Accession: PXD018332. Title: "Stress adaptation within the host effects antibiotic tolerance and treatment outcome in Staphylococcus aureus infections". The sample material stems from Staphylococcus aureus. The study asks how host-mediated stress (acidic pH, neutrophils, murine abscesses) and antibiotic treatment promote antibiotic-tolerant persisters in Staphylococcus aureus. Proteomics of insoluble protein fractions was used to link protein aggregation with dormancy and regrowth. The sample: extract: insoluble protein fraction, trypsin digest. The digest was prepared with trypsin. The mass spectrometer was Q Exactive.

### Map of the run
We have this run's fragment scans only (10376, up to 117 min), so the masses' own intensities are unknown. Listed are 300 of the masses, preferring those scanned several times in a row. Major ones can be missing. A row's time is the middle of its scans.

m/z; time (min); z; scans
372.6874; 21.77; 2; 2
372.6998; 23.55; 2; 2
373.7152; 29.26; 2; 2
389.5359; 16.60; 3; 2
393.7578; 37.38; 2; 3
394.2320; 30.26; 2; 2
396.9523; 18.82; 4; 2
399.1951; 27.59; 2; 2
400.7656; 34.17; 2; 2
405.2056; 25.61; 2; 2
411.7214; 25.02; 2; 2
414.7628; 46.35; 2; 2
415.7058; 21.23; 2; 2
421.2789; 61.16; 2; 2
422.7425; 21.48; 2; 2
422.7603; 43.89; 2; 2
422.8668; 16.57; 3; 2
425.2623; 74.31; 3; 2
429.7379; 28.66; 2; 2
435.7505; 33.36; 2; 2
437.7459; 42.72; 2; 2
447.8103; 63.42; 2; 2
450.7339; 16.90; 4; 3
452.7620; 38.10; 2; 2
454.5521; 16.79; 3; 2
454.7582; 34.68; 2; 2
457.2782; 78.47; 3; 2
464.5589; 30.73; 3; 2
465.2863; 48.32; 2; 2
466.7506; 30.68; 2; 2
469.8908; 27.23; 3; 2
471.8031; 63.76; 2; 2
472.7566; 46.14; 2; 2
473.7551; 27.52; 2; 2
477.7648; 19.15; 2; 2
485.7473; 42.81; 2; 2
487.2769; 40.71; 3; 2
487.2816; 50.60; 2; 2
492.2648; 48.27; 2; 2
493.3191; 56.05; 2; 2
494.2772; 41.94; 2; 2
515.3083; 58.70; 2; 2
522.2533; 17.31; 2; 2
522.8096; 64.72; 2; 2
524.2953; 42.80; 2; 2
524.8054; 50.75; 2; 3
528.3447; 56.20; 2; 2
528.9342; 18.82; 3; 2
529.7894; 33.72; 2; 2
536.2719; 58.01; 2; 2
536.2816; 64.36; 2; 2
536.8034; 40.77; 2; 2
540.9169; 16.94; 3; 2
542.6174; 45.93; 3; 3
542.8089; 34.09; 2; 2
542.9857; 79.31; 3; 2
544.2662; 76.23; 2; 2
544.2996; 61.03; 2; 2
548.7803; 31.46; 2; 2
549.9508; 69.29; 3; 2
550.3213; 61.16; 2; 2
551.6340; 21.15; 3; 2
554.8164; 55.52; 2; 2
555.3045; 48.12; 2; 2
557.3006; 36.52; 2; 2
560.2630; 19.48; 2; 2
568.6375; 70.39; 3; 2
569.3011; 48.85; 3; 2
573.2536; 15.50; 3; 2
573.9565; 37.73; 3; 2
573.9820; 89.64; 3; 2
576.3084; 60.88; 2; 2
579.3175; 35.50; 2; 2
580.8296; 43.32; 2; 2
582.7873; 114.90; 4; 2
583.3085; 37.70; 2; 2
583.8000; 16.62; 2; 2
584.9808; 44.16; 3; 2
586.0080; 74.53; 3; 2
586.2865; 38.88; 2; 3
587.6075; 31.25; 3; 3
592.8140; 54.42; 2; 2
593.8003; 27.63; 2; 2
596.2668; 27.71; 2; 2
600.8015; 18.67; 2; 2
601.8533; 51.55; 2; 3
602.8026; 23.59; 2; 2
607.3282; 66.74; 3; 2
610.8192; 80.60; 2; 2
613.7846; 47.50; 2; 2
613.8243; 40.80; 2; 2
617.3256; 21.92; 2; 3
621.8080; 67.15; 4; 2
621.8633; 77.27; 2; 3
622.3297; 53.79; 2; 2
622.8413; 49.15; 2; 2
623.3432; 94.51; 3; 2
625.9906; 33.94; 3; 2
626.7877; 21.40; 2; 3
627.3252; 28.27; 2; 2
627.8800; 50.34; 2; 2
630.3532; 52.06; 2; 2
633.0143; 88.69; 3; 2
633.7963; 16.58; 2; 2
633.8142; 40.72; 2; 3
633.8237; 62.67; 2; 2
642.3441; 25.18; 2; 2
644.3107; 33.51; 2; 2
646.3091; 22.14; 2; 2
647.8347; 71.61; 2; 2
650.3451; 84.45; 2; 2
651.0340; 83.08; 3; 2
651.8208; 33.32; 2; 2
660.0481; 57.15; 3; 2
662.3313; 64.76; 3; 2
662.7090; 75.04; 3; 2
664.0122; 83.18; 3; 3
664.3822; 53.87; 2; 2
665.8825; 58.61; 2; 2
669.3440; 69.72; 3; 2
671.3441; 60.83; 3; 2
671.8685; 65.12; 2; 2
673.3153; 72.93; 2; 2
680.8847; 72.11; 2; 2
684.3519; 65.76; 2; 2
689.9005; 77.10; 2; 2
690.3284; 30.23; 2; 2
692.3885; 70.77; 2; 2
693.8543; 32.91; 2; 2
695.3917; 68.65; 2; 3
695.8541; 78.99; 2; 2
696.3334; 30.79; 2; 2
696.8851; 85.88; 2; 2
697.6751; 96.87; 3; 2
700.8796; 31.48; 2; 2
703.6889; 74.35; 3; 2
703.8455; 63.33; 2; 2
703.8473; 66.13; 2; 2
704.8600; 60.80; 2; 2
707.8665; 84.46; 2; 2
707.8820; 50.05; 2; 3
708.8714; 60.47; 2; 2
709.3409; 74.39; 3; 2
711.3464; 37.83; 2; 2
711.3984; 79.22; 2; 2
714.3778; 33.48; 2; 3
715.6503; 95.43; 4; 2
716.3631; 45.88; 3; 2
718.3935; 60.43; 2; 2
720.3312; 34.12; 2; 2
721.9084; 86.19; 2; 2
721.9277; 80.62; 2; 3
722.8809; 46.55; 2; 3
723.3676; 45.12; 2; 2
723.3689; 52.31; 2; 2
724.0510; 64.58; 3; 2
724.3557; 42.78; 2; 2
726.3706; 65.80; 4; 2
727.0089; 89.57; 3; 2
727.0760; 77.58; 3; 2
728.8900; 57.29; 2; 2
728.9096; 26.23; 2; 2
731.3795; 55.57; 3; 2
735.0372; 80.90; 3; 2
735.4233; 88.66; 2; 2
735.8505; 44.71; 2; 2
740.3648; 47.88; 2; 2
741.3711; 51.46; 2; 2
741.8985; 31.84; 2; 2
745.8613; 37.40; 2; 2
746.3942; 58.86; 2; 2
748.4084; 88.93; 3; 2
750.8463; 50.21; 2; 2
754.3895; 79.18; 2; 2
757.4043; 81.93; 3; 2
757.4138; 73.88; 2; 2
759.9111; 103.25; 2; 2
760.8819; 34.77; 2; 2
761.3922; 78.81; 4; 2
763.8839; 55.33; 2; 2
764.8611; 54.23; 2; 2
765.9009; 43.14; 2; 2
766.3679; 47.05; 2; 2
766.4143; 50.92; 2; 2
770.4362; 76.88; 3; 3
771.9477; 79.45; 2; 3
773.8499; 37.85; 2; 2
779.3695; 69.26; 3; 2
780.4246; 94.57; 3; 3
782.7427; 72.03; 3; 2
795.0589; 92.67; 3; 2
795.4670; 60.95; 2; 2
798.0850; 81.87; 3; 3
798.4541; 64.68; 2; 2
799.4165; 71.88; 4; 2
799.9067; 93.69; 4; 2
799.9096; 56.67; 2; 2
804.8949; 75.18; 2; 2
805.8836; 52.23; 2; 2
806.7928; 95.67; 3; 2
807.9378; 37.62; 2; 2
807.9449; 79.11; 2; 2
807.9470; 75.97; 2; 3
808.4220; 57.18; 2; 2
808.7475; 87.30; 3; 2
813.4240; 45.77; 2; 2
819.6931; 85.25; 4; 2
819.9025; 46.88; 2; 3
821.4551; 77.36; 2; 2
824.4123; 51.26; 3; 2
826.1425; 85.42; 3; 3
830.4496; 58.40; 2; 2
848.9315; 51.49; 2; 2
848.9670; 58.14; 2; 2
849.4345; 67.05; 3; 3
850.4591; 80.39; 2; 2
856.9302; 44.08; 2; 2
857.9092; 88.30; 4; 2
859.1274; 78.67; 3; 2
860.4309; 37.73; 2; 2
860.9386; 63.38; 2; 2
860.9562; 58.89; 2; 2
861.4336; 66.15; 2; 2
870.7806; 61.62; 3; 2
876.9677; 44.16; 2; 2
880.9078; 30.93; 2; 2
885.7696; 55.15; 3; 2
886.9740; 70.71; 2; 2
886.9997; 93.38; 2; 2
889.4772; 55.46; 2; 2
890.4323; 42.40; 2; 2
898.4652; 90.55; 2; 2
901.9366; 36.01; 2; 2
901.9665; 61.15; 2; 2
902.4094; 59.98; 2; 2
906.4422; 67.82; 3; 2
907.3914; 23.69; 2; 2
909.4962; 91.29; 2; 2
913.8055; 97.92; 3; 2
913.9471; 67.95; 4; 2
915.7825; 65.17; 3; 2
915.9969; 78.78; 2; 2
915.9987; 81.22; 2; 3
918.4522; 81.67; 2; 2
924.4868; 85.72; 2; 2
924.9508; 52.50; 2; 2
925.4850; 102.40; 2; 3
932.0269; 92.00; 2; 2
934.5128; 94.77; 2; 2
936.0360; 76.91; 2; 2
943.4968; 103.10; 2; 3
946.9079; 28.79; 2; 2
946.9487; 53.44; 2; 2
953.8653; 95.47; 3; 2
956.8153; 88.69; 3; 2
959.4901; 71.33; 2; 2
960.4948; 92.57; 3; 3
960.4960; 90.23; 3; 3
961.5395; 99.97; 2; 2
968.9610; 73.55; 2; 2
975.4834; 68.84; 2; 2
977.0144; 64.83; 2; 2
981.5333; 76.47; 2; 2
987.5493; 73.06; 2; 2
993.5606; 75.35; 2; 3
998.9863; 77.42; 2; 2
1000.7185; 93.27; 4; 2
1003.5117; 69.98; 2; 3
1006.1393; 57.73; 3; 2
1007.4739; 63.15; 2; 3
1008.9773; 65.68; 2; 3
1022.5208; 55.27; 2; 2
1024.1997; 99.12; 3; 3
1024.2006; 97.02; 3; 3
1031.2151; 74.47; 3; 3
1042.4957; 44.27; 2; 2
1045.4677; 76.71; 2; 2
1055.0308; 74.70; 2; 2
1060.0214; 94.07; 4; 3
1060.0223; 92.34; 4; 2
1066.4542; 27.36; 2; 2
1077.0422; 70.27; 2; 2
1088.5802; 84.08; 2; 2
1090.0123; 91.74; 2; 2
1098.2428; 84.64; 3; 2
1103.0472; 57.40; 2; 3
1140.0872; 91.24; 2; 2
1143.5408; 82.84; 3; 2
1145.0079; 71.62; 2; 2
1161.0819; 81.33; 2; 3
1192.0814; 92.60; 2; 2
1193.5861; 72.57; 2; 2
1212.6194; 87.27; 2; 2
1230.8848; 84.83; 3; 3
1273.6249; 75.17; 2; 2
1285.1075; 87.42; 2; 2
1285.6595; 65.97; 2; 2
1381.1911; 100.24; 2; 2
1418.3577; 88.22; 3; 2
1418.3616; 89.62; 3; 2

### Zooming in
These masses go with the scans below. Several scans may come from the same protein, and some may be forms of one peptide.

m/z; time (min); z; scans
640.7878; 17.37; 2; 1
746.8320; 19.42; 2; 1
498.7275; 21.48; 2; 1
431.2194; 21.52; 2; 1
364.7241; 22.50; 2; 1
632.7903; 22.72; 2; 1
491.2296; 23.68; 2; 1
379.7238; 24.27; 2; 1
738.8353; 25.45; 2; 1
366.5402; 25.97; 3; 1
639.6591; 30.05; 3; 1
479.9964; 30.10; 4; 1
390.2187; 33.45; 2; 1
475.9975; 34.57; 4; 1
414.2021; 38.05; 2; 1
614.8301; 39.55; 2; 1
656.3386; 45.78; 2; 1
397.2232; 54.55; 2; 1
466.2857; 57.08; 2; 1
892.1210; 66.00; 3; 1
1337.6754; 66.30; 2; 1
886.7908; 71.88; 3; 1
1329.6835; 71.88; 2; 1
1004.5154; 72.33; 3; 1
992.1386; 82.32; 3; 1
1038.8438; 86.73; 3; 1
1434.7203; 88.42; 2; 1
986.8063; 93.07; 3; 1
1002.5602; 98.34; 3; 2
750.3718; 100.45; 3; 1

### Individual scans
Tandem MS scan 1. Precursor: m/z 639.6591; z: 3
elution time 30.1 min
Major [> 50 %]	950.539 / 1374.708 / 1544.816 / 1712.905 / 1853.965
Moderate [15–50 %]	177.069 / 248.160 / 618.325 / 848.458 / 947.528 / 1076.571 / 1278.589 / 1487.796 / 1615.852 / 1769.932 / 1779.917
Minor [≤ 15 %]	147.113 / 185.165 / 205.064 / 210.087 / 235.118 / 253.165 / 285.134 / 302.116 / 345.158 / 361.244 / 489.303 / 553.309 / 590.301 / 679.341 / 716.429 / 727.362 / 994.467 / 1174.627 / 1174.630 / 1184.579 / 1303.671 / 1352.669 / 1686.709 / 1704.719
Labelled peaks: 147.113 -> y(1) | 177.069 -> a(2) | 205.064 -> b(2) | 235.118 -> internal HP | 248.160 -> y(2) | 302.116 -> b(3) | 361.244 -> y(3) | 489.303 -> y(4) | 590.301 -> internal PHNIQ | 618.325 -> precursor-CH4SO^3+ | 679.341 -> y(12)-NH3^2+ | 716.429 -> y(6) | 950.539 -> y(8) | 1174.630 -> y(10) | 1303.671 -> y(11) | 1374.708 -> y(12) | 1487.796 -> y(13) | 1544.816 -> y(14) | 1615.852 -> y(15) | 1712.905 -> y(16) | 1769.932 -> y(17)
Call: M[Oxidation]GPAGLAESHPHNIQITK, 0.99

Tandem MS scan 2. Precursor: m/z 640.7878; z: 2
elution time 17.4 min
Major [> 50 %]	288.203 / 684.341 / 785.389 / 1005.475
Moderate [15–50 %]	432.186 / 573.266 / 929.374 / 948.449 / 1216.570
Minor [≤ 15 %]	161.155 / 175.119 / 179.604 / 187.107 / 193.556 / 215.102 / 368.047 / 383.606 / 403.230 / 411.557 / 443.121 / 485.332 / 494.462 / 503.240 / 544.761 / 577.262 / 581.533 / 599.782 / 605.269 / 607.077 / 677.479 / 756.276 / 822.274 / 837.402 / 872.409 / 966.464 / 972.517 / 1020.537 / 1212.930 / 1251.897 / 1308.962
Labelled peaks: 175.119 -> y(1) | 288.203 -> y(2) | 403.230 -> y(3) | 432.186 -> b(5)-CH4SO | 503.240 -> y(9)^2+ | 573.266 -> y(11)-CH4SO^2+ | 605.269 -> y(11)^2+ | 684.341 -> y(6) | 785.389 -> y(7) | 929.374 -> b(10)-CH4SO | 948.449 -> y(8) | 1005.475 -> y(9)
Call: AGM[Oxidation]GYTGSHDLR, 0.99

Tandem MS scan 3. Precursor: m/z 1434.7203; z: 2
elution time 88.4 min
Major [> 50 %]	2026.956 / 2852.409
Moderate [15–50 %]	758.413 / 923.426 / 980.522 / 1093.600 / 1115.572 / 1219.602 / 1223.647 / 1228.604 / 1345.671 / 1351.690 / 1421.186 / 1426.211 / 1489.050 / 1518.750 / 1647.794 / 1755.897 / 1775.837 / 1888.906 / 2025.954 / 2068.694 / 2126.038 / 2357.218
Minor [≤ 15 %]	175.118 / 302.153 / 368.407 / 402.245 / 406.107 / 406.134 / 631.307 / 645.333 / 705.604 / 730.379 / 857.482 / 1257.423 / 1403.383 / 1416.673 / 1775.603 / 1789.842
Labelled peaks: 175.118 -> y(1) | 302.153 -> b(3) | 402.245 -> y(3) | 631.307 -> b(6) | 645.333 -> y(5) | 758.413 -> y(6) | 857.482 -> y(7) | 980.522 -> b(9) | 1093.600 -> b(10) | 1115.572 -> y(9) | 1345.671 -> y(11) | 1351.690 -> b(12) | 1416.673 -> y(12) | 1426.211 -> precursor-NH3^2+ | 1775.837 -> y(15) | 1888.906 -> y(16) | 2025.954 -> y(17)
Call: IGMISEIVHLEETATEEEVLNELNR, 0.98

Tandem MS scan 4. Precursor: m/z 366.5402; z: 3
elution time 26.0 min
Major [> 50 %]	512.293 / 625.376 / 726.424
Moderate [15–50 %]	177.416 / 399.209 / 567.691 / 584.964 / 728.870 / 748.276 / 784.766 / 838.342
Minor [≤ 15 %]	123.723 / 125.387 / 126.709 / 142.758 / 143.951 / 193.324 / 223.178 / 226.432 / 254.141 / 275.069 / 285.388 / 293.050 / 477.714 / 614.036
Labelled peaks: 399.209 -> y(3) | 512.293 -> y(4) | 625.376 -> y(5) | 726.424 -> y(6)
Call: NASVTILHSR, 0.90

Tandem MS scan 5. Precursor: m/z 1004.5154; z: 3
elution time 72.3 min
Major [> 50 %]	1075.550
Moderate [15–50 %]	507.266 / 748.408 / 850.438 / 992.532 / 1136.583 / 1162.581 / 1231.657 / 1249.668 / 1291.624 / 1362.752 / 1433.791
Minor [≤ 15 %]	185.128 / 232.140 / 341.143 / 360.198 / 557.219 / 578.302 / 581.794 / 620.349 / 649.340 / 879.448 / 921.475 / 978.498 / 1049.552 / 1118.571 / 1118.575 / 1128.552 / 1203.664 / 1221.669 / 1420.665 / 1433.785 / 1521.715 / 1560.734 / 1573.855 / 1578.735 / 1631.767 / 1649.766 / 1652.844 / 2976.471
Labelled peaks: 185.128 -> b(2) | 232.140 -> y(2) | 360.198 -> y(3) | 507.266 -> y(4) | 578.302 -> b(7) | 581.794 -> y(11)^2+ | 620.349 -> y(5) | 649.340 -> b(8) | 748.408 -> b(9) | 850.438 -> y(7) | 879.448 -> b(10) | 921.475 -> y(8) | 978.498 -> y(9) | 992.532 -> b(11) | 1049.552 -> b(12) | 1075.550 -> y(10) | 1118.575 -> b(13)-H2O | 1136.583 -> b(13) | 1162.581 -> y(11) | 1221.669 -> a(14) | 1231.657 -> b(14)-H2O | 1249.668 -> b(14) | 1291.624 -> y(12) | 1362.752 -> b(15) | 1420.665 -> y(13) | 1433.791 -> b(16) | 1521.715 -> y(14) | 1560.734 -> y(15)-H2O | 1573.855 -> b(18)-H2O | 1578.735 -> y(15) | 1631.767 -> y(16)-H2O | 1649.766 -> y(16)
Call: ALAAGGHAVMLGSLLAGTEESPGATEIFQGR, 0.99

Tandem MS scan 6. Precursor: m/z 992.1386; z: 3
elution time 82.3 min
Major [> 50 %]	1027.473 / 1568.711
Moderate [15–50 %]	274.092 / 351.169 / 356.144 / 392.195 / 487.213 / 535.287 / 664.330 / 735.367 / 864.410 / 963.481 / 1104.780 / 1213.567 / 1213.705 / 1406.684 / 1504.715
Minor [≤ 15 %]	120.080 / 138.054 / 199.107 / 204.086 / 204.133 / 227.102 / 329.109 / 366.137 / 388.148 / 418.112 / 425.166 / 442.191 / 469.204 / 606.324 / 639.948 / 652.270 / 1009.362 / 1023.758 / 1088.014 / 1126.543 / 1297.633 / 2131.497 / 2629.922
Labelled peaks: 120.080 -> F immonium | 199.107 -> internal TP | 204.133 -> y(2) | 227.102 -> internal PE | 351.169 -> y(3) | 356.144 -> internal PEE | 388.148 -> b(4) | 392.195 -> internal PFF | 469.204 -> b(5)-H2O | 487.213 -> b(5) | 535.287 -> y(5) | 606.324 -> internal PFFLT | 664.330 -> y(6) | 735.367 -> y(7) | 864.410 -> y(8) | 963.481 -> y(9)-CH4SO | 1027.473 -> y(9) | 1126.543 -> y(10) | 1213.567 -> y(11) | 1406.684 -> b(13) | 1504.715 -> y(14)-CH4SO | 1568.711 -> y(14)
Call: SENGVISNPFFLTPEESVYEAEALM[Oxidation]GK, 0.90

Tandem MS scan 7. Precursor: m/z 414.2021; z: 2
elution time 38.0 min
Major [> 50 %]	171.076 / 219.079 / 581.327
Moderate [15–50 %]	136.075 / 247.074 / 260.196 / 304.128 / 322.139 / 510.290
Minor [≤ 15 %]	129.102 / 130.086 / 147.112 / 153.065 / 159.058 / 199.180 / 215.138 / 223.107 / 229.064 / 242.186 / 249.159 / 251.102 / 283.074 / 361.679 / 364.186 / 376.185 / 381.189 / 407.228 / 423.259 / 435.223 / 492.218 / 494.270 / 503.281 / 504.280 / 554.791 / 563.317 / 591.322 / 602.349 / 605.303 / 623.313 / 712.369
Labelled peaks: 129.102 -> y(1)-H2O | 130.086 -> y(1)-NH3 | 136.075 -> Y immonium | 147.112 -> y(1) | 219.079 -> a(2) | 223.107 -> internal SY-CO | 229.064 -> b(2)-H2O | 242.186 -> y(2)-H2O | 247.074 -> b(2) | 251.102 -> internal SY | 260.196 -> y(2) | 304.128 -> internal ASY-H2O | 322.139 -> internal ASY | 364.186 -> internal SYL | 423.259 -> y(3) | 435.223 -> internal ASYL | 510.290 -> y(4) | 563.317 -> y(5)-H2O | 581.327 -> y(5) | 712.369 -> y(6)
Call: DMASYLK, 0.99

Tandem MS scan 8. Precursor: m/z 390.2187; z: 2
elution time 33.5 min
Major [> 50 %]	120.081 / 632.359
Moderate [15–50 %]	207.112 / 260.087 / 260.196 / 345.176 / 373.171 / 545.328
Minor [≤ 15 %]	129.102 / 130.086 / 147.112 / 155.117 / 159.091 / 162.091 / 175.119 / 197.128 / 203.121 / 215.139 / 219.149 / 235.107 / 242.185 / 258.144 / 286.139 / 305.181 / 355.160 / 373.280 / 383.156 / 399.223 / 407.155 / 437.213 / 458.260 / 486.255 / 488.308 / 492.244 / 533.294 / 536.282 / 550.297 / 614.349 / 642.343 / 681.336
Labelled peaks: 120.081 -> F immonium | 129.102 -> y(1)-H2O | 130.086 -> y(1)-NH3 | 147.112 -> y(1) | 207.112 -> a(2) | 235.107 -> b(2) | 242.185 -> y(2)-H2O | 260.087 -> internal SGD | 260.196 -> y(2) | 286.139 -> internal GDI | 373.171 -> internal SGDI | 373.280 -> y(3) | 399.223 -> internal GDII | 407.155 -> b(4) | 488.308 -> y(4) | 545.328 -> y(5) | 614.349 -> y(6)-H2O | 632.359 -> y(6)
Call: FSGDIIK, 0.98

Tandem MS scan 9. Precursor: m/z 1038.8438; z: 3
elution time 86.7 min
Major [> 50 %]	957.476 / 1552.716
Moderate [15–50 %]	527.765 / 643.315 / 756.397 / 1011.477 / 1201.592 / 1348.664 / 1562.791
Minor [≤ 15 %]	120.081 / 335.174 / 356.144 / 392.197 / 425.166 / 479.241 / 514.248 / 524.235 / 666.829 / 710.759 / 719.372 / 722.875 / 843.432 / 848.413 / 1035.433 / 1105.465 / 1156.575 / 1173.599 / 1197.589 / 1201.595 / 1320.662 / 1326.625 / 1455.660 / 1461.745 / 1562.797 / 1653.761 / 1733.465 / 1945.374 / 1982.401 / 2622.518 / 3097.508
Labelled peaks: 120.081 -> F immonium | 335.174 -> y(3) | 356.144 -> internal PEE | 392.197 -> internal PFF | 479.241 -> b(9)^2+ | 527.765 -> b(10)^2+ | 643.315 -> b(6) | 719.372 -> y(7) | 756.397 -> b(7) | 843.432 -> b(8) | 848.413 -> y(8) | 957.476 -> b(9) | 1011.477 -> y(9) | 1173.599 -> a(11) | 1197.589 -> y(11) | 1201.595 -> b(11) | 1320.662 -> a(12) | 1326.625 -> y(12) | 1348.664 -> b(12) | 1455.660 -> y(13) | 1461.745 -> b(13) | 1552.716 -> y(14) | 1562.797 -> b(14) | 1653.761 -> y(15)
Call: RSENGVISNPFFLTPEESVYEAEALMGK, 0.99

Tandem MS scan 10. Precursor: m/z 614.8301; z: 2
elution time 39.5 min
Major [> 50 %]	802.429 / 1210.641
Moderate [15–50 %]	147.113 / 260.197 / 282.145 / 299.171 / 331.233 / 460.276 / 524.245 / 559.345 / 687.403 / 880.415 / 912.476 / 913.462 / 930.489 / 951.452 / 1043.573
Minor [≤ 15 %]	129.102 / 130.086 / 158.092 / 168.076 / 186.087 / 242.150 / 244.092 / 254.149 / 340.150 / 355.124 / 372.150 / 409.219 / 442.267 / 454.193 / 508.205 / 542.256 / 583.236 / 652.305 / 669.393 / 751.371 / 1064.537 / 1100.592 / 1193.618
Labelled peaks: 129.102 -> y(1)-H2O | 130.086 -> y(1)-NH3 | 147.113 -> y(1) | 158.092 -> a(2) | 168.076 -> b(2)-H2O | 186.087 -> b(2) | 242.150 -> internal LQ | 244.092 -> internal QD | 260.197 -> y(2) | 282.145 -> b(3)-NH3 | 299.171 -> b(3) | 331.233 -> y(3) | 372.150 -> internal QDQ | 409.219 -> b(4)-H2O | 442.267 -> y(4)-H2O | 460.276 -> y(4) | 524.245 -> b(5)-H2O | 542.256 -> b(5) | 559.345 -> y(5) | 652.305 -> b(6)-H2O | 669.393 -> y(6)-H2O | 687.403 -> y(6) | 751.371 -> b(7)-H2O | 802.429 -> y(7) | 880.415 -> b(8)-H2O | 912.476 -> y(8)-H2O | 913.462 -> y(8)-NH3 | 930.489 -> y(8) | 951.452 -> b(9)-H2O | 1043.573 -> y(9) | 1064.537 -> b(10)-H2O | 1100.592 -> y(10)
Call: QGLQDQVEALK, 0.99

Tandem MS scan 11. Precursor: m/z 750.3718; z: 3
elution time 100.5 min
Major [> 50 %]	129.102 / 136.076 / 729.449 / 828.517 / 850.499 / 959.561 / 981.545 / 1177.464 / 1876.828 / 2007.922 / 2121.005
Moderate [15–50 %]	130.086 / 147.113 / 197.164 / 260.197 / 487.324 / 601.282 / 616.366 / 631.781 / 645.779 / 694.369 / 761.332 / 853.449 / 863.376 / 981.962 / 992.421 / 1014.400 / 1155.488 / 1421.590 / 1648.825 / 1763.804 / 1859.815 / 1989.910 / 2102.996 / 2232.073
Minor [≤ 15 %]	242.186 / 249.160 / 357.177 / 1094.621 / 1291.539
Labelled peaks: 129.102 -> y(1)-H2O | 130.086 -> y(1)-NH3 | 136.076 -> Y immonium | 147.113 -> y(1) | 242.186 -> b(2) | 260.197 -> y(2) | 357.177 -> internal IEN | 487.324 -> y(4) | 601.282 -> b(5) | 616.366 -> y(5) | 645.779 -> b(10)^2+ | 729.449 -> y(6) | 828.517 -> y(7) | 863.376 -> b(7) | 959.561 -> y(8) | 1014.400 -> b(8) | 1177.464 -> b(9) | 1421.590 -> b(11) | 1648.825 -> y(13) | 1859.815 -> b(15)-NH3 | 1876.828 -> b(15) | 1989.910 -> b(16) | 2007.922 -> y(16) | 2102.996 -> b(17) | 2121.005 -> y(17)
Call: KLEDDFDEYIMVIENIIK and a sodium ion in place of a proton (+21.982 Da), position not fixed by the fragments, 0.90

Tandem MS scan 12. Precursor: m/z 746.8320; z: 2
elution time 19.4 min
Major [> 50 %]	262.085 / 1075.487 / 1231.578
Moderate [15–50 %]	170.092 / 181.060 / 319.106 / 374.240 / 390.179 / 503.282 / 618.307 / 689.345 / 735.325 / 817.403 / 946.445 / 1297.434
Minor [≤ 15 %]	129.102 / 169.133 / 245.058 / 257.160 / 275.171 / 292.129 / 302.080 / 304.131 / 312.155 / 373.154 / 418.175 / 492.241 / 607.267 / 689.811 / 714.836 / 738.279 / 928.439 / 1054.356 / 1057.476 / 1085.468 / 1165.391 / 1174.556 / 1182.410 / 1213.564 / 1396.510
Labelled peaks: 129.102 -> y(1)-H2O | 245.058 -> b(2)-NH3 | 257.160 -> y(2)-H2O | 262.085 -> b(2) | 275.171 -> y(2) | 302.080 -> b(3)-NH3 | 304.131 -> internal M[Oxidation]GV | 319.106 -> b(3) | 374.240 -> y(3) | 390.179 -> a(4) | 418.175 -> b(4) | 503.282 -> y(4) | 618.307 -> y(5) | 689.345 -> y(6) | 689.811 -> y(12)^2+ | 714.836 -> precursor-CH4SO^2+ | 817.403 -> y(7) | 928.439 -> y(8)-H2O | 946.445 -> y(8) | 1057.476 -> y(9)-H2O | 1075.487 -> y(9) | 1174.556 -> y(10) | 1213.564 -> y(11)-H2O | 1231.578 -> y(11)
Call: NM[Oxidation]GVEEQADEVQK, 0.99

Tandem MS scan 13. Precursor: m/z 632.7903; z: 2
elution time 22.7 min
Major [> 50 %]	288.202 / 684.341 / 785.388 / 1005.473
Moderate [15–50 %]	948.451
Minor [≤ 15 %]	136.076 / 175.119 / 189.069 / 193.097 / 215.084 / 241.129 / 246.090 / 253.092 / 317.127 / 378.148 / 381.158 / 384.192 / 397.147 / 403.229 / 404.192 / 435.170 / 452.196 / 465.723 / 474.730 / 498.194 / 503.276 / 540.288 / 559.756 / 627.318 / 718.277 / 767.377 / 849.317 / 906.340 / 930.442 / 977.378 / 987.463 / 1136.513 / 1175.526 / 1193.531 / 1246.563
Compared with scan 2, the neutral mass is about 15.99 Da lighter. The peaks in common include that scan's y(1), y(2), y(3), y(6), y(7), y(8) and y(9).
Labelled peaks: 136.076 -> Y immonium | 175.119 -> y(1) | 189.069 -> internal GM | 246.090 -> internal GMG | 253.092 -> internal HD | 288.202 -> y(2) | 317.127 -> b(4) | 384.192 -> y(7)-H2O^2+ | 397.147 -> internal GSHD | 403.229 -> y(3) | 465.723 -> y(8)-H2O^2+ | 474.730 -> y(8)^2+ | 540.288 -> y(4) | 559.756 -> y(10)-H2O^2+ | 627.318 -> y(5) | 684.341 -> y(6) | 767.377 -> y(7)-H2O | 785.388 -> y(7) | 930.442 -> y(8)-H2O | 948.451 -> y(8) | 977.378 -> b(10) | 987.463 -> y(9)-H2O | 1005.473 -> y(9) | 1136.513 -> y(10) | 1175.526 -> y(11)-H2O | 1193.531 -> y(11)
Call: AGMGYTGSHDLR, 0.99

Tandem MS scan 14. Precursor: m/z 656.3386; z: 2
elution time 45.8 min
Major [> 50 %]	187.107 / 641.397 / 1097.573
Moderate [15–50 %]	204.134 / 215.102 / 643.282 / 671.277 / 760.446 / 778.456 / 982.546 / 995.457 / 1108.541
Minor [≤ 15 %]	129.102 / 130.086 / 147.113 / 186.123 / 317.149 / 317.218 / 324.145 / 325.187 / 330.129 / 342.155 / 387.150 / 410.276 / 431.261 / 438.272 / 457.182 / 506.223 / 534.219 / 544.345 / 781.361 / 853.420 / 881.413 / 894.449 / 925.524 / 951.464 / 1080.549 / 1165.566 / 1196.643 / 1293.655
Labelled peaks: 129.102 -> y(1)-H2O | 130.086 -> y(1)-NH3 | 147.113 -> y(1) | 186.123 -> y(2)-H2O | 187.107 -> a(2) | 204.134 -> y(2) | 215.102 -> b(2) | 317.218 -> y(3) | 325.187 -> internal PIN | 330.129 -> b(3) | 342.155 -> internal GFH | 387.150 -> b(4) | 431.261 -> y(4) | 438.272 -> internal PINI | 457.182 -> internal DGFH | 506.223 -> a(5) | 534.219 -> b(5) | 544.345 -> y(5) | 641.397 -> y(6) | 643.282 -> a(6) | 671.277 -> b(6) | 778.456 -> y(7) | 853.420 -> a(8) | 881.413 -> b(8) | 925.524 -> y(8) | 982.546 -> y(9) | 995.457 -> b(9) | 1080.549 -> y(10)-NH3 | 1097.573 -> y(10) | 1108.541 -> b(10) | 1165.566 -> b(11) | 1196.643 -> y(11)
Call: DVDGFHPINIGK, 0.99

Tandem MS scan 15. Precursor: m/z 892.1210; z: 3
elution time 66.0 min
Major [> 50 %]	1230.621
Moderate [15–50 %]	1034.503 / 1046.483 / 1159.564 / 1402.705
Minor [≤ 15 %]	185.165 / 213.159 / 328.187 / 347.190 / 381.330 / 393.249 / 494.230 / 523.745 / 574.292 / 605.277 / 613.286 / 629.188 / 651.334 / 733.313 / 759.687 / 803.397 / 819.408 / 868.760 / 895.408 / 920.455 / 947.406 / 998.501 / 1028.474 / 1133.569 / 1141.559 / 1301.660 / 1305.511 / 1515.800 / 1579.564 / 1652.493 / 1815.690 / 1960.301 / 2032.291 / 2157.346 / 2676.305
Labelled peaks: 185.165 -> a(2) | 213.159 -> b(2) | 328.187 -> b(3) | 347.190 -> y(3) | 574.292 -> b(5) | 605.277 -> y(5) | 651.334 -> y(12)^2+ | 803.397 -> b(7) | 819.408 -> y(7) | 920.455 -> y(8) | 1028.474 -> b(9)-H2O | 1034.503 -> y(9) | 1046.483 -> b(9) | 1133.569 -> y(10) | 1141.559 -> b(10)-H2O | 1159.564 -> b(10) | 1230.621 -> y(11) | 1301.660 -> y(12) | 1402.705 -> y(13) | 1515.800 -> y(14)
Call: IVDVM[Oxidation]TQENLITAPVNTTLEEAEK, 0.99

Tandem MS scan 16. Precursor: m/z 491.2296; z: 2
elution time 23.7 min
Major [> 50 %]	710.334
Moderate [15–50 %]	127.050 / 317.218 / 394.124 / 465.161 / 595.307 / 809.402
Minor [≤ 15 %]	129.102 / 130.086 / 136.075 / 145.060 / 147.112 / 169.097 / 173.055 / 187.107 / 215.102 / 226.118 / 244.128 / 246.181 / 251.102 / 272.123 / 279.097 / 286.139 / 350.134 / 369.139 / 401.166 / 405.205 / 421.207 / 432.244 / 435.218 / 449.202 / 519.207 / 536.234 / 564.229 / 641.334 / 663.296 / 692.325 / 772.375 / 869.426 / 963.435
Labelled peaks: 129.102 -> y(1)-H2O | 130.086 -> y(1)-NH3 | 136.075 -> Y immonium | 145.060 -> a(2) | 147.112 -> y(1) | 173.055 -> b(2) | 187.107 -> internal DV-CO | 215.102 -> internal DV | 244.128 -> a(3) | 246.181 -> y(2) | 251.102 -> internal DY-CO | 272.123 -> b(3) | 279.097 -> internal DY | 286.139 -> internal DAV | 317.218 -> y(3) | 350.134 -> internal YDA | 369.139 -> b(4)-H2O | 394.124 -> internal DYD | 405.205 -> y(7)^2+ | 432.244 -> y(4) | 449.202 -> internal YDAV | 465.161 -> internal DYDA | 595.307 -> y(5) | 692.325 -> y(6)-H2O | 710.334 -> y(6) | 809.402 -> y(7)
Call: GDVDYDAVK, 0.99

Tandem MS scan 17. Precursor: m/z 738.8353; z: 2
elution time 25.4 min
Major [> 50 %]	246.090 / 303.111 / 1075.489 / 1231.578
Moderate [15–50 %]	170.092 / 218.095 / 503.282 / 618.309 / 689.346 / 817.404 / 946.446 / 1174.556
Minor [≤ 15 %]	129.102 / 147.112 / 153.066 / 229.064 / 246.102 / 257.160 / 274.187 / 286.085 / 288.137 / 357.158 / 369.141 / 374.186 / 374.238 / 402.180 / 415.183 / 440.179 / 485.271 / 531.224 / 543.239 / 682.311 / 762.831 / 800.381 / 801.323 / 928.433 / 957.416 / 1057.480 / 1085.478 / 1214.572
Compared with scan 12, the neutral mass is about 15.99 Da lighter. Recurring here: that scan's y(4), y(5), y(6), y(7), y(8), y(9), y(10) and y(11). Moved by the same mass: scan 12's b(2) to 246.090, b(3) to 303.111, b(4) to 402.180.
Labelled peaks: 129.102 -> y(1)-H2O | 147.112 -> y(1) | 218.095 -> a(2) | 229.064 -> b(2)-NH3 | 246.090 -> b(2) | 257.160 -> y(2)-H2O | 286.085 -> b(3)-NH3 | 288.137 -> internal MGV | 303.111 -> b(3) | 374.186 -> a(4) | 374.238 -> y(3) | 402.180 -> b(4) | 415.183 -> internal GVEE | 485.271 -> y(4)-H2O | 503.282 -> y(4) | 531.224 -> b(5) | 618.309 -> y(5) | 689.346 -> y(6) | 800.381 -> y(7)-NH3 | 817.404 -> y(7) | 928.433 -> y(8)-H2O | 946.446 -> y(8) | 1057.480 -> y(9)-H2O | 1075.489 -> y(9) | 1174.556 -> y(10) | 1231.578 -> y(11)
Call: NMGVEEQADEVQK, 0.99

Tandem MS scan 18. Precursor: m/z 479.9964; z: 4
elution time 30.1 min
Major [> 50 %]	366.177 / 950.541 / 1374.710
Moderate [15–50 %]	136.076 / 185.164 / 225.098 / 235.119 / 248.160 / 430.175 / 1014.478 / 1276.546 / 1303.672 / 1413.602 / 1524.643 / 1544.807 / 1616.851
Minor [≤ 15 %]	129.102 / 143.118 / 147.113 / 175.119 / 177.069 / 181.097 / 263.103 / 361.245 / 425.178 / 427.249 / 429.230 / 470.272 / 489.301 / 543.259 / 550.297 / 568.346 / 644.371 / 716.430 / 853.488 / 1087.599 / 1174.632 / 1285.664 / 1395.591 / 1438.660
Same neutral mass as scan 1, at another charge and at about the same time. Recurring here: scan 1's y(3), y(4), y(6), y(8), y(10), y(11), y(12) and y(14).
Labelled peaks: 129.102 -> y(1)-H2O | 147.113 -> y(1) | 177.069 -> a(2) | 225.098 -> internal SH | 235.119 -> internal HP | 248.160 -> y(2) | 361.245 -> y(3) | 366.177 -> b(5)-CH4SO | 425.178 -> internal AESH | 427.249 -> y(7)^2+ | 430.175 -> b(5) | 489.301 -> y(4) | 543.259 -> b(6) | 550.297 -> b(7)-CH4SO | 716.430 -> y(6) | 853.488 -> y(7) | 950.541 -> y(8) | 1087.599 -> y(9) | 1174.632 -> y(10) | 1285.664 -> y(11)-H2O | 1303.672 -> y(11) | 1374.710 -> y(12) | 1544.807 -> y(14)
Call: M[Oxidation]GPAGLAESHPHNIQITK, 0.99

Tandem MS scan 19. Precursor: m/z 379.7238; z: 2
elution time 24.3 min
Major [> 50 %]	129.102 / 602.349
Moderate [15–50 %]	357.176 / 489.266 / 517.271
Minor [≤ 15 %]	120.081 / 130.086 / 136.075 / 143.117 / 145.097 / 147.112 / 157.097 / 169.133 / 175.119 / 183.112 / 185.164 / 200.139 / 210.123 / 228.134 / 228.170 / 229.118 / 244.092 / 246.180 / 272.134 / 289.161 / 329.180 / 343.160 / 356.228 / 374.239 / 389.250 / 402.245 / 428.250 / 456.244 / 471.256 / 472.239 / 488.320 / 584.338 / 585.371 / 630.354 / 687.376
Labelled peaks: 129.102 -> a(2) | 130.086 -> y(1)-NH3 | 147.112 -> y(1) | 157.097 -> b(2) | 200.139 -> internal QV-CO | 228.134 -> internal QV | 228.170 -> y(2)-H2O | 229.118 -> internal ID | 244.092 -> internal DQ | 246.180 -> y(2) | 343.160 -> internal DQV | 356.228 -> y(3)-H2O | 357.176 -> internal IDQ | 374.239 -> y(3) | 456.244 -> internal VIDQ | 471.256 -> y(4)-H2O | 472.239 -> y(4)-NH3 | 489.266 -> y(4) | 584.338 -> y(5)-H2O | 602.349 -> y(5)
Call: GVIDQVK, 0.99

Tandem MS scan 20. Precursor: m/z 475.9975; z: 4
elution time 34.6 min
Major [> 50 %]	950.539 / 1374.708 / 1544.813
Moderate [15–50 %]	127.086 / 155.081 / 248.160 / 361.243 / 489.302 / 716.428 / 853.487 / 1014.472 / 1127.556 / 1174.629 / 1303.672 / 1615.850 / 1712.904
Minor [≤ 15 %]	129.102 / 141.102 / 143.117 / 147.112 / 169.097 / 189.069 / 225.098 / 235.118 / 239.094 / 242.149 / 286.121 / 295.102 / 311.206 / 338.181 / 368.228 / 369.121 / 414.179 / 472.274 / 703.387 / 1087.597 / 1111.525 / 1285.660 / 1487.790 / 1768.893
Compared with scan 1, this peptide measures about 15.99 Da lighter. Shared peaks include scan 1's y(8), y(10), y(11), y(12), y(13), y(14), y(15) and y(16). Moved by the same mass: scan 1's b(2) to 189.069, b(3) to 286.121.
Labelled peaks: 127.086 -> internal GP-CO | 129.102 -> y(1)-H2O | 141.102 -> internal PA-CO | 147.112 -> y(1) | 155.081 -> internal GP | 169.097 -> internal PA | 189.069 -> b(2) | 225.098 -> internal SH | 235.118 -> internal HP | 242.149 -> internal IQ | 248.160 -> y(2) | 286.121 -> b(3) | 361.243 -> y(3) | 414.179 -> b(5) | 472.274 -> y(4)-NH3 | 489.302 -> y(4) | 703.387 -> internal PHNIQI | 716.428 -> y(6) | 853.487 -> y(7) | 950.539 -> y(8) | 1087.597 -> y(9) | 1174.629 -> y(10) | 1285.660 -> y(11)-H2O | 1303.672 -> y(11) | 1374.708 -> y(12) | 1487.790 -> y(13) | 1544.813 -> y(14) | 1615.850 -> y(15) | 1712.904 -> y(16)
Call: MGPAGLAESHPHNIQITK, 0.99

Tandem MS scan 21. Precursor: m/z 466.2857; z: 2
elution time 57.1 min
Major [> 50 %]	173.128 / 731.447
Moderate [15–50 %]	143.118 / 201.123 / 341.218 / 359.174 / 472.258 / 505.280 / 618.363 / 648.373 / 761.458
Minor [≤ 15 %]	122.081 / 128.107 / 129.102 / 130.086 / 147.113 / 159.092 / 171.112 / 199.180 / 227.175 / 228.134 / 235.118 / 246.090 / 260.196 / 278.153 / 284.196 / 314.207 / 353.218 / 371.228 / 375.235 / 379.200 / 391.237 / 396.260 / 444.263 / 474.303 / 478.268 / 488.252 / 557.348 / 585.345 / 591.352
Labelled peaks: 129.102 -> y(1)-H2O | 130.086 -> y(1)-NH3 | 143.118 -> a(2) | 147.113 -> y(1) | 171.112 -> b(2) | 278.153 -> y(2) | 284.196 -> b(3) | 341.218 -> b(4) | 371.228 -> internal GLVT | 379.200 -> y(3) | 478.268 -> y(4) | 591.352 -> y(5) | 648.373 -> y(6) | 761.458 -> y(7)
Call: GIIGLVTMK, 0.99
Probable co-eluting peptide: SILINMIK, 2+, precursor 466.29. Ions: 201.123 -> b(2) | 260.196 -> y(2) | 314.207 -> b(3) | 391.237 -> y(3) | 505.280 -> y(4) | 618.363 -> y(5) | 731.447 -> y(6)

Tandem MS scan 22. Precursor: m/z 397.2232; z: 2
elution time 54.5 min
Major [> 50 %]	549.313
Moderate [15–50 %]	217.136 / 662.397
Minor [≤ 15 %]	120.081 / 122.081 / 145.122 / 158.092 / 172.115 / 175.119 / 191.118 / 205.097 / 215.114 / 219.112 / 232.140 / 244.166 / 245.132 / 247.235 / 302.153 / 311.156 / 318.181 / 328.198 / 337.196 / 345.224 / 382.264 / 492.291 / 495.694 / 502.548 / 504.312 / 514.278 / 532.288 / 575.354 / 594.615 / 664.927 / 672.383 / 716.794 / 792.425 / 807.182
Labelled peaks: 120.081 -> F immonium | 158.092 -> y(1)-NH3 | 175.119 -> y(1) | 205.097 -> internal GF | 215.114 -> y(2)-NH3 | 217.136 -> a(2) | 232.140 -> y(2) | 245.132 -> b(2) | 302.153 -> b(3) | 318.181 -> internal LGF | 328.198 -> y(3)-NH3 | 345.224 -> y(3) | 492.291 -> y(4) | 532.288 -> y(5)-NH3 | 549.313 -> y(5) | 662.397 -> y(6)
Call: MLGFLGR, 0.99

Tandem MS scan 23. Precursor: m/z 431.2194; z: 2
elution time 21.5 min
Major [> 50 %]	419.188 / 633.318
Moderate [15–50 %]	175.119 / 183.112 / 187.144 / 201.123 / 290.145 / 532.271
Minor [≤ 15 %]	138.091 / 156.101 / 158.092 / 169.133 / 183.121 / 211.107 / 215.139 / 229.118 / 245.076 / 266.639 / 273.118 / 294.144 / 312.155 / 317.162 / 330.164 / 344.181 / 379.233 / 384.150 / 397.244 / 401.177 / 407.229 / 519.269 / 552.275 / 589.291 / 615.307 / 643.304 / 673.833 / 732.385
Labelled peaks: 158.092 -> y(1)-NH3 | 175.119 -> y(1) | 187.144 -> internal TL-CO | 201.123 -> a(2) | 211.107 -> b(2)-H2O | 215.139 -> internal TL | 229.118 -> b(2) | 245.076 -> internal ED | 266.639 -> y(4)^2+ | 273.118 -> y(2)-NH3 | 290.145 -> y(2) | 312.155 -> b(3)-H2O | 317.162 -> y(5)^2+ | 330.164 -> b(3) | 344.181 -> internal TLE | 401.177 -> y(3)-H2O | 419.188 -> y(3) | 532.271 -> y(4) | 615.307 -> y(5)-H2O | 633.318 -> y(5) | 732.385 -> y(6)
Call: EVTLEDR, 0.99

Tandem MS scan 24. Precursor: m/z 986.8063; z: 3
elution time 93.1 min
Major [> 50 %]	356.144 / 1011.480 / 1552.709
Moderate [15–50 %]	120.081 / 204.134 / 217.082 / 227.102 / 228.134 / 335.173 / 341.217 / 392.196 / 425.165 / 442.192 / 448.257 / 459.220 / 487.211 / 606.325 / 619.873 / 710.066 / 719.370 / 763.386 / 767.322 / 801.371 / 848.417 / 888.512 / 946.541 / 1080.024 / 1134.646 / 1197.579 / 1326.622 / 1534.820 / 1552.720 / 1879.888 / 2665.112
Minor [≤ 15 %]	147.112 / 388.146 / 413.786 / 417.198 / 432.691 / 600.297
Relative to scan 6, the neutral mass is about 16.00 Da lighter. The peaks in common include that scan's b(4), b(5) and y(2). Shifted by that mass: scan 6's y(3) to 335.173, y(7) to 719.370, y(8) to 848.417, y(9) to 1011.480, y(11) to 1197.579.
Labelled peaks: 120.081 -> F immonium | 147.112 -> y(1) | 204.134 -> y(2) | 217.082 -> b(2) | 227.102 -> internal PE | 335.173 -> y(3) | 356.144 -> internal PEE | 388.146 -> b(4) | 392.196 -> internal PFF | 448.257 -> y(4) | 459.220 -> a(5) | 487.211 -> b(5) | 600.297 -> b(6) | 606.325 -> internal PFFLT | 719.370 -> y(7) | 801.371 -> b(8) | 848.417 -> y(8) | 1011.480 -> y(9) | 1197.579 -> y(11) | 1326.622 -> y(12) | 1552.720 -> y(14)
Call: SENGVISNPFFLTPEESVYEAEALMGK, 0.99

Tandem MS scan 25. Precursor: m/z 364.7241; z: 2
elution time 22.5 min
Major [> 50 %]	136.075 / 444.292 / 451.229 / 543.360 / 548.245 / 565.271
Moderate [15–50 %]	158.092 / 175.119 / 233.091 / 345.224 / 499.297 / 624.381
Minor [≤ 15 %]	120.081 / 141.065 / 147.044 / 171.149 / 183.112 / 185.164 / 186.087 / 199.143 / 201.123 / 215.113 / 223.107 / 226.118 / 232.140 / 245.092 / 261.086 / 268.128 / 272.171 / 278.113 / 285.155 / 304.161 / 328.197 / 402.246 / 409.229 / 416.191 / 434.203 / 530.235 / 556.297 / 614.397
Labelled peaks: 158.092 -> a(2) | 175.119 -> y(1) | 186.087 -> b(2) | 215.113 -> y(2)-NH3 | 232.140 -> y(2) | 268.128 -> b(3)-NH3 | 285.155 -> b(3) | 328.197 -> y(3)-NH3 | 345.224 -> y(3) | 444.292 -> y(4) | 543.360 -> y(5) | 614.397 -> y(6)
Call: NAVVIGR, 0.99

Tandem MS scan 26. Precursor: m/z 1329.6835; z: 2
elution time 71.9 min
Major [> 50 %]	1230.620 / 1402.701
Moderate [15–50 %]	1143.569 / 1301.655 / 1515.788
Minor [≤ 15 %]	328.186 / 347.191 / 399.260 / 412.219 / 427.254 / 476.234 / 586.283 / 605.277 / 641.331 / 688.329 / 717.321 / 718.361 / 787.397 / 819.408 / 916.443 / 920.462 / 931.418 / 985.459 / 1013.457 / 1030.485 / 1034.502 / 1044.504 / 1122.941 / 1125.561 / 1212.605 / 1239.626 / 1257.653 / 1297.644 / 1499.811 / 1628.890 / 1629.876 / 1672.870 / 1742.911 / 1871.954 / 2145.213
Relative to scan 15, this peptide measures about 15.99 Da lighter. Recurring here: scan 15's y(5), y(7), y(8), y(9), y(11), y(12), y(13) and y(14). Shifted by that mass: scan 15's b(7) to 787.397, b(9) to 1030.485, b(10) to 1143.569.
Labelled peaks: 328.186 -> b(3) | 347.191 -> y(3) | 399.260 -> a(4) | 412.219 -> internal PVNT | 427.254 -> b(4) | 476.234 -> y(4) | 605.277 -> y(5) | 641.331 -> b(6)-H2O | 718.361 -> y(6) | 787.397 -> b(7) | 819.408 -> y(7) | 916.443 -> b(8) | 920.462 -> y(8) | 1013.457 -> b(9)-NH3 | 1030.485 -> b(9) | 1034.502 -> y(9) | 1125.561 -> b(10)-H2O | 1143.569 -> b(10) | 1212.605 -> y(11)-H2O | 1230.620 -> y(11) | 1239.626 -> b(11)-NH3 | 1301.655 -> y(12) | 1402.701 -> y(13) | 1515.788 -> y(14) | 1742.911 -> y(16) | 1871.954 -> y(17)
Call: IVDVMTQENLITAPVNTTLEEAEK, 0.99

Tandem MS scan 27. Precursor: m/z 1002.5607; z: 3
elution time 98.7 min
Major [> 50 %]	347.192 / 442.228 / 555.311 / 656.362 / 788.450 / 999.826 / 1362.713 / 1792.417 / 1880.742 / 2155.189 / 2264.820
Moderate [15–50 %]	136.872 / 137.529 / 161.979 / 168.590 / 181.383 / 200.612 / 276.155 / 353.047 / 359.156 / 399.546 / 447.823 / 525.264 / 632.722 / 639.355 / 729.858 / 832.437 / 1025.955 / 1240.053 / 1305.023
Labelled peaks: 276.155 -> y(2) | 347.192 -> y(3) | 442.228 -> b(5) | 555.311 -> b(6) | 656.362 -> b(7) | 788.450 -> y(7)
Call: EIAGAITPVPGGVGPLTITM[Oxidation]VLNNTLLAEK, 0.60

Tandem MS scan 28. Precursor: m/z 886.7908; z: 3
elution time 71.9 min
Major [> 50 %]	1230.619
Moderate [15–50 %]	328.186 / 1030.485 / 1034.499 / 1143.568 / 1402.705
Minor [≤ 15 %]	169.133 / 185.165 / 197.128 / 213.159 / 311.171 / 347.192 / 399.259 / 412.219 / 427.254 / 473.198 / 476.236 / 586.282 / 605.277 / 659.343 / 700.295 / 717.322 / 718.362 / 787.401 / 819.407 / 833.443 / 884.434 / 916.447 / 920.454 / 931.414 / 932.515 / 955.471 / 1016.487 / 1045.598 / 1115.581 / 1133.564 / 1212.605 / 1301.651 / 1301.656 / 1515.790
The same neutral mass as scan 26, at another charge and at about the same time. Recurring here: that scan's y(6), y(7), y(8), y(9), y(11), y(12), y(13) and y(14).
Labelled peaks: 169.133 -> internal PV-CO | 185.165 -> a(2) | 197.128 -> internal PV | 213.159 -> b(2) | 311.171 -> internal PVN | 328.186 -> b(3) | 347.192 -> y(3) | 399.259 -> a(4) | 412.219 -> internal PVNT | 427.254 -> b(4) | 473.198 -> internal TQEN | 476.236 -> y(4) | 605.277 -> y(5) | 659.343 -> b(6) | 718.362 -> y(6) | 787.401 -> b(7) | 819.407 -> y(7) | 916.447 -> b(8) | 920.454 -> y(8) | 1016.487 -> y(9)-H2O | 1030.485 -> b(9) | 1034.499 -> y(9) | 1115.581 -> a(10) | 1133.564 -> y(10) | 1143.568 -> b(10) | 1212.605 -> y(11)-H2O | 1230.619 -> y(11) | 1301.656 -> y(12) | 1402.705 -> y(13) | 1515.790 -> y(14)
Call: IVDVMTQENLITAPVNTTLEEAEK, 0.99

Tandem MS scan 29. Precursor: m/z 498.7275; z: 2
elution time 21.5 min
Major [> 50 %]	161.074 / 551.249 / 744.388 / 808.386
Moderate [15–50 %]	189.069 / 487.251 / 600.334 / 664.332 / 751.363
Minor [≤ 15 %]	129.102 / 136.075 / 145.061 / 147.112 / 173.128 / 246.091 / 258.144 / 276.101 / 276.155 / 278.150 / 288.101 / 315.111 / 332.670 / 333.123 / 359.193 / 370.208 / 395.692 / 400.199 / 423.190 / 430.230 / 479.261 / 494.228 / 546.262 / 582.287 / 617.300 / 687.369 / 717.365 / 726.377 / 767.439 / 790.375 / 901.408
Labelled peaks: 129.102 -> y(1)-H2O | 145.061 -> internal GS | 147.112 -> y(1) | 161.074 -> a(2) | 189.069 -> b(2) | 246.091 -> b(3) | 258.144 -> y(2)-H2O | 276.101 -> internal MGS | 276.155 -> y(2) | 315.111 -> b(4)-H2O | 332.670 -> y(6)^2+ | 333.123 -> b(4) | 359.193 -> y(3)-CH4SO | 395.692 -> y(8)-H2O^2+ | 423.190 -> y(3) | 430.230 -> y(4)-CH4SO | 487.251 -> y(5)-CH4SO | 494.228 -> y(4) | 551.249 -> y(5) | 600.334 -> y(6)-CH4SO | 664.332 -> y(6) | 687.369 -> y(7)-CH4SO | 744.388 -> y(8)-CH4SO | 751.363 -> y(7) | 790.375 -> y(8)-H2O | 808.386 -> y(8)
Call: GMGSLGAM[Oxidation]EK, 0.99

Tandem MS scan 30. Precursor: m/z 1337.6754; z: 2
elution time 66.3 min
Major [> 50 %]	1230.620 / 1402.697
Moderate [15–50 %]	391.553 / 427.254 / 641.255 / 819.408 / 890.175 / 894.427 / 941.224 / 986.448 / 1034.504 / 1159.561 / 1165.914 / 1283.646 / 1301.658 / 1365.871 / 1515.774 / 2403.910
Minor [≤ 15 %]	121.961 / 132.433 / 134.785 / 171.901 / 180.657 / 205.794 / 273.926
Same neutral mass as scan 15, at another charge and at about the same time. The peaks in common include that scan's b(10), y(7), y(9), y(11), y(12), y(13) and y(14).
Labelled peaks: 427.254 -> b(4) | 819.408 -> y(7) | 1034.504 -> y(9) | 1159.561 -> b(10) | 1230.620 -> y(11) | 1283.646 -> y(12)-H2O | 1301.658 -> y(12) | 1402.697 -> y(13) | 1515.774 -> y(14)
Call: IVDVM[Oxidation]TQENLITAPVNTTLEEAEK, 0.90

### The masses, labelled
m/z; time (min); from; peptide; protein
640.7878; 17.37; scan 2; AGM[Oxidation]GYTGSHDLR; guaB
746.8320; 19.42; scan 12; NM[Oxidation]GVEEQADEVQK; guaB
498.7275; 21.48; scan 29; GMGSLGAM[Oxidation]EK; guaB
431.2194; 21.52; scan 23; EVTLEDR; C3 of Bos taurus, a contaminant
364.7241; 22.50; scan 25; NAVVIGR; folD
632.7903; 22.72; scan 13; AGMGYTGSHDLR; guaB
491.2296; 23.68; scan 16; GDVDYDAVK; folD
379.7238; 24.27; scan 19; GVIDQVK; guaB
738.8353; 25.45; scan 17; NMGVEEQADEVQK; guaB
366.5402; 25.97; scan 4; NASVTILHSR; folD
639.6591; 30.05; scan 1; M[Oxidation]GPAGLAESHPHNIQITK; guaB
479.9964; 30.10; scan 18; M[Oxidation]GPAGLAESHPHNIQITK; guaB
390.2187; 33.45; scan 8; FSGDIIK; guaB
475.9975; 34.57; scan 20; MGPAGLAESHPHNIQITK; guaB
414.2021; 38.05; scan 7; DMASYLK; folD
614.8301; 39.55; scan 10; QGLQDQVEALK; folD
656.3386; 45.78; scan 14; DVDGFHPINIGK; folD
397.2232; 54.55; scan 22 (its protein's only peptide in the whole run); MLGFLGR; Sodium ABC transporter ATP-binding protein (A0A5S9EUL5) (rests on one peptide)
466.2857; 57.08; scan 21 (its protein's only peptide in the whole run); GIIGLVTMK; Protein of uncharacterized function (DUF402) (A0A380E2A3) (rests on one peptide)
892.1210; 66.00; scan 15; IVDVM[Oxidation]TQENLITAPVNTTLEEAEK; guaB
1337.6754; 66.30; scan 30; IVDVM[Oxidation]TQENLITAPVNTTLEEAEK; guaB
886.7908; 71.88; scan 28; IVDVMTQENLITAPVNTTLEEAEK; guaB
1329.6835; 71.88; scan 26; IVDVMTQENLITAPVNTTLEEAEK; guaB
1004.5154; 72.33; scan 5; ALAAGGHAVMLGSLLAGTEESPGATEIFQGR; guaB
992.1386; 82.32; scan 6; SENGVISNPFFLTPEESVYEAEALM[Oxidation]GK; guaB
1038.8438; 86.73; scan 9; RSENGVISNPFFLTPEESVYEAEALMGK; guaB
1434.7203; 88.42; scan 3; IGMISEIVHLEETATEEEVLNELNR; folD
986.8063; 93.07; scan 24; SENGVISNPFFLTPEESVYEAEALMGK; guaB
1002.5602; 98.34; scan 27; EIAGAITPVPGGVGPLTITM[Oxidation]VLNNTLLAEK (uncertain); folD, if the peptide is right
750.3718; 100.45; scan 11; KLEDDFDEYIMVIENIIK plus a sodium ion in place of a proton (+21.982 Da), site not determined; C3 of Bos taurus, a contaminant

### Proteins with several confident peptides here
- Scans 1, 2, 5, 6, 8, 9, 12, 13, 15, 17, 18, 19, 20, 24, 26, 28, 29 and 30: 10 peptides of Inosine-5'-monophosphate dehydrogenase (guaB, P65169). These scans cover residues 75-87, 90-117, 153-176, 258-264, 345-382, 389-398, 442-453 and 464-481 of its 488 residues.
- Scans 3, 4, 7, 10, 14, 16 and 25: 7 peptides of Bifunctional protein FolD (folD, Q99V34). These scans cover residues 17-27, 60-84, 118-129, 160-166, 182-191, 194-200 and 241-249 of its 286 residues. Scan 27 may belong here too.
- Scans 11 and 23: 2 peptides of Complement C3 (C3, Q2UVX4, Bos taurus), a common contaminant. These scans cover residues 1524-1530 and 1551-1568 of its 1661 residues.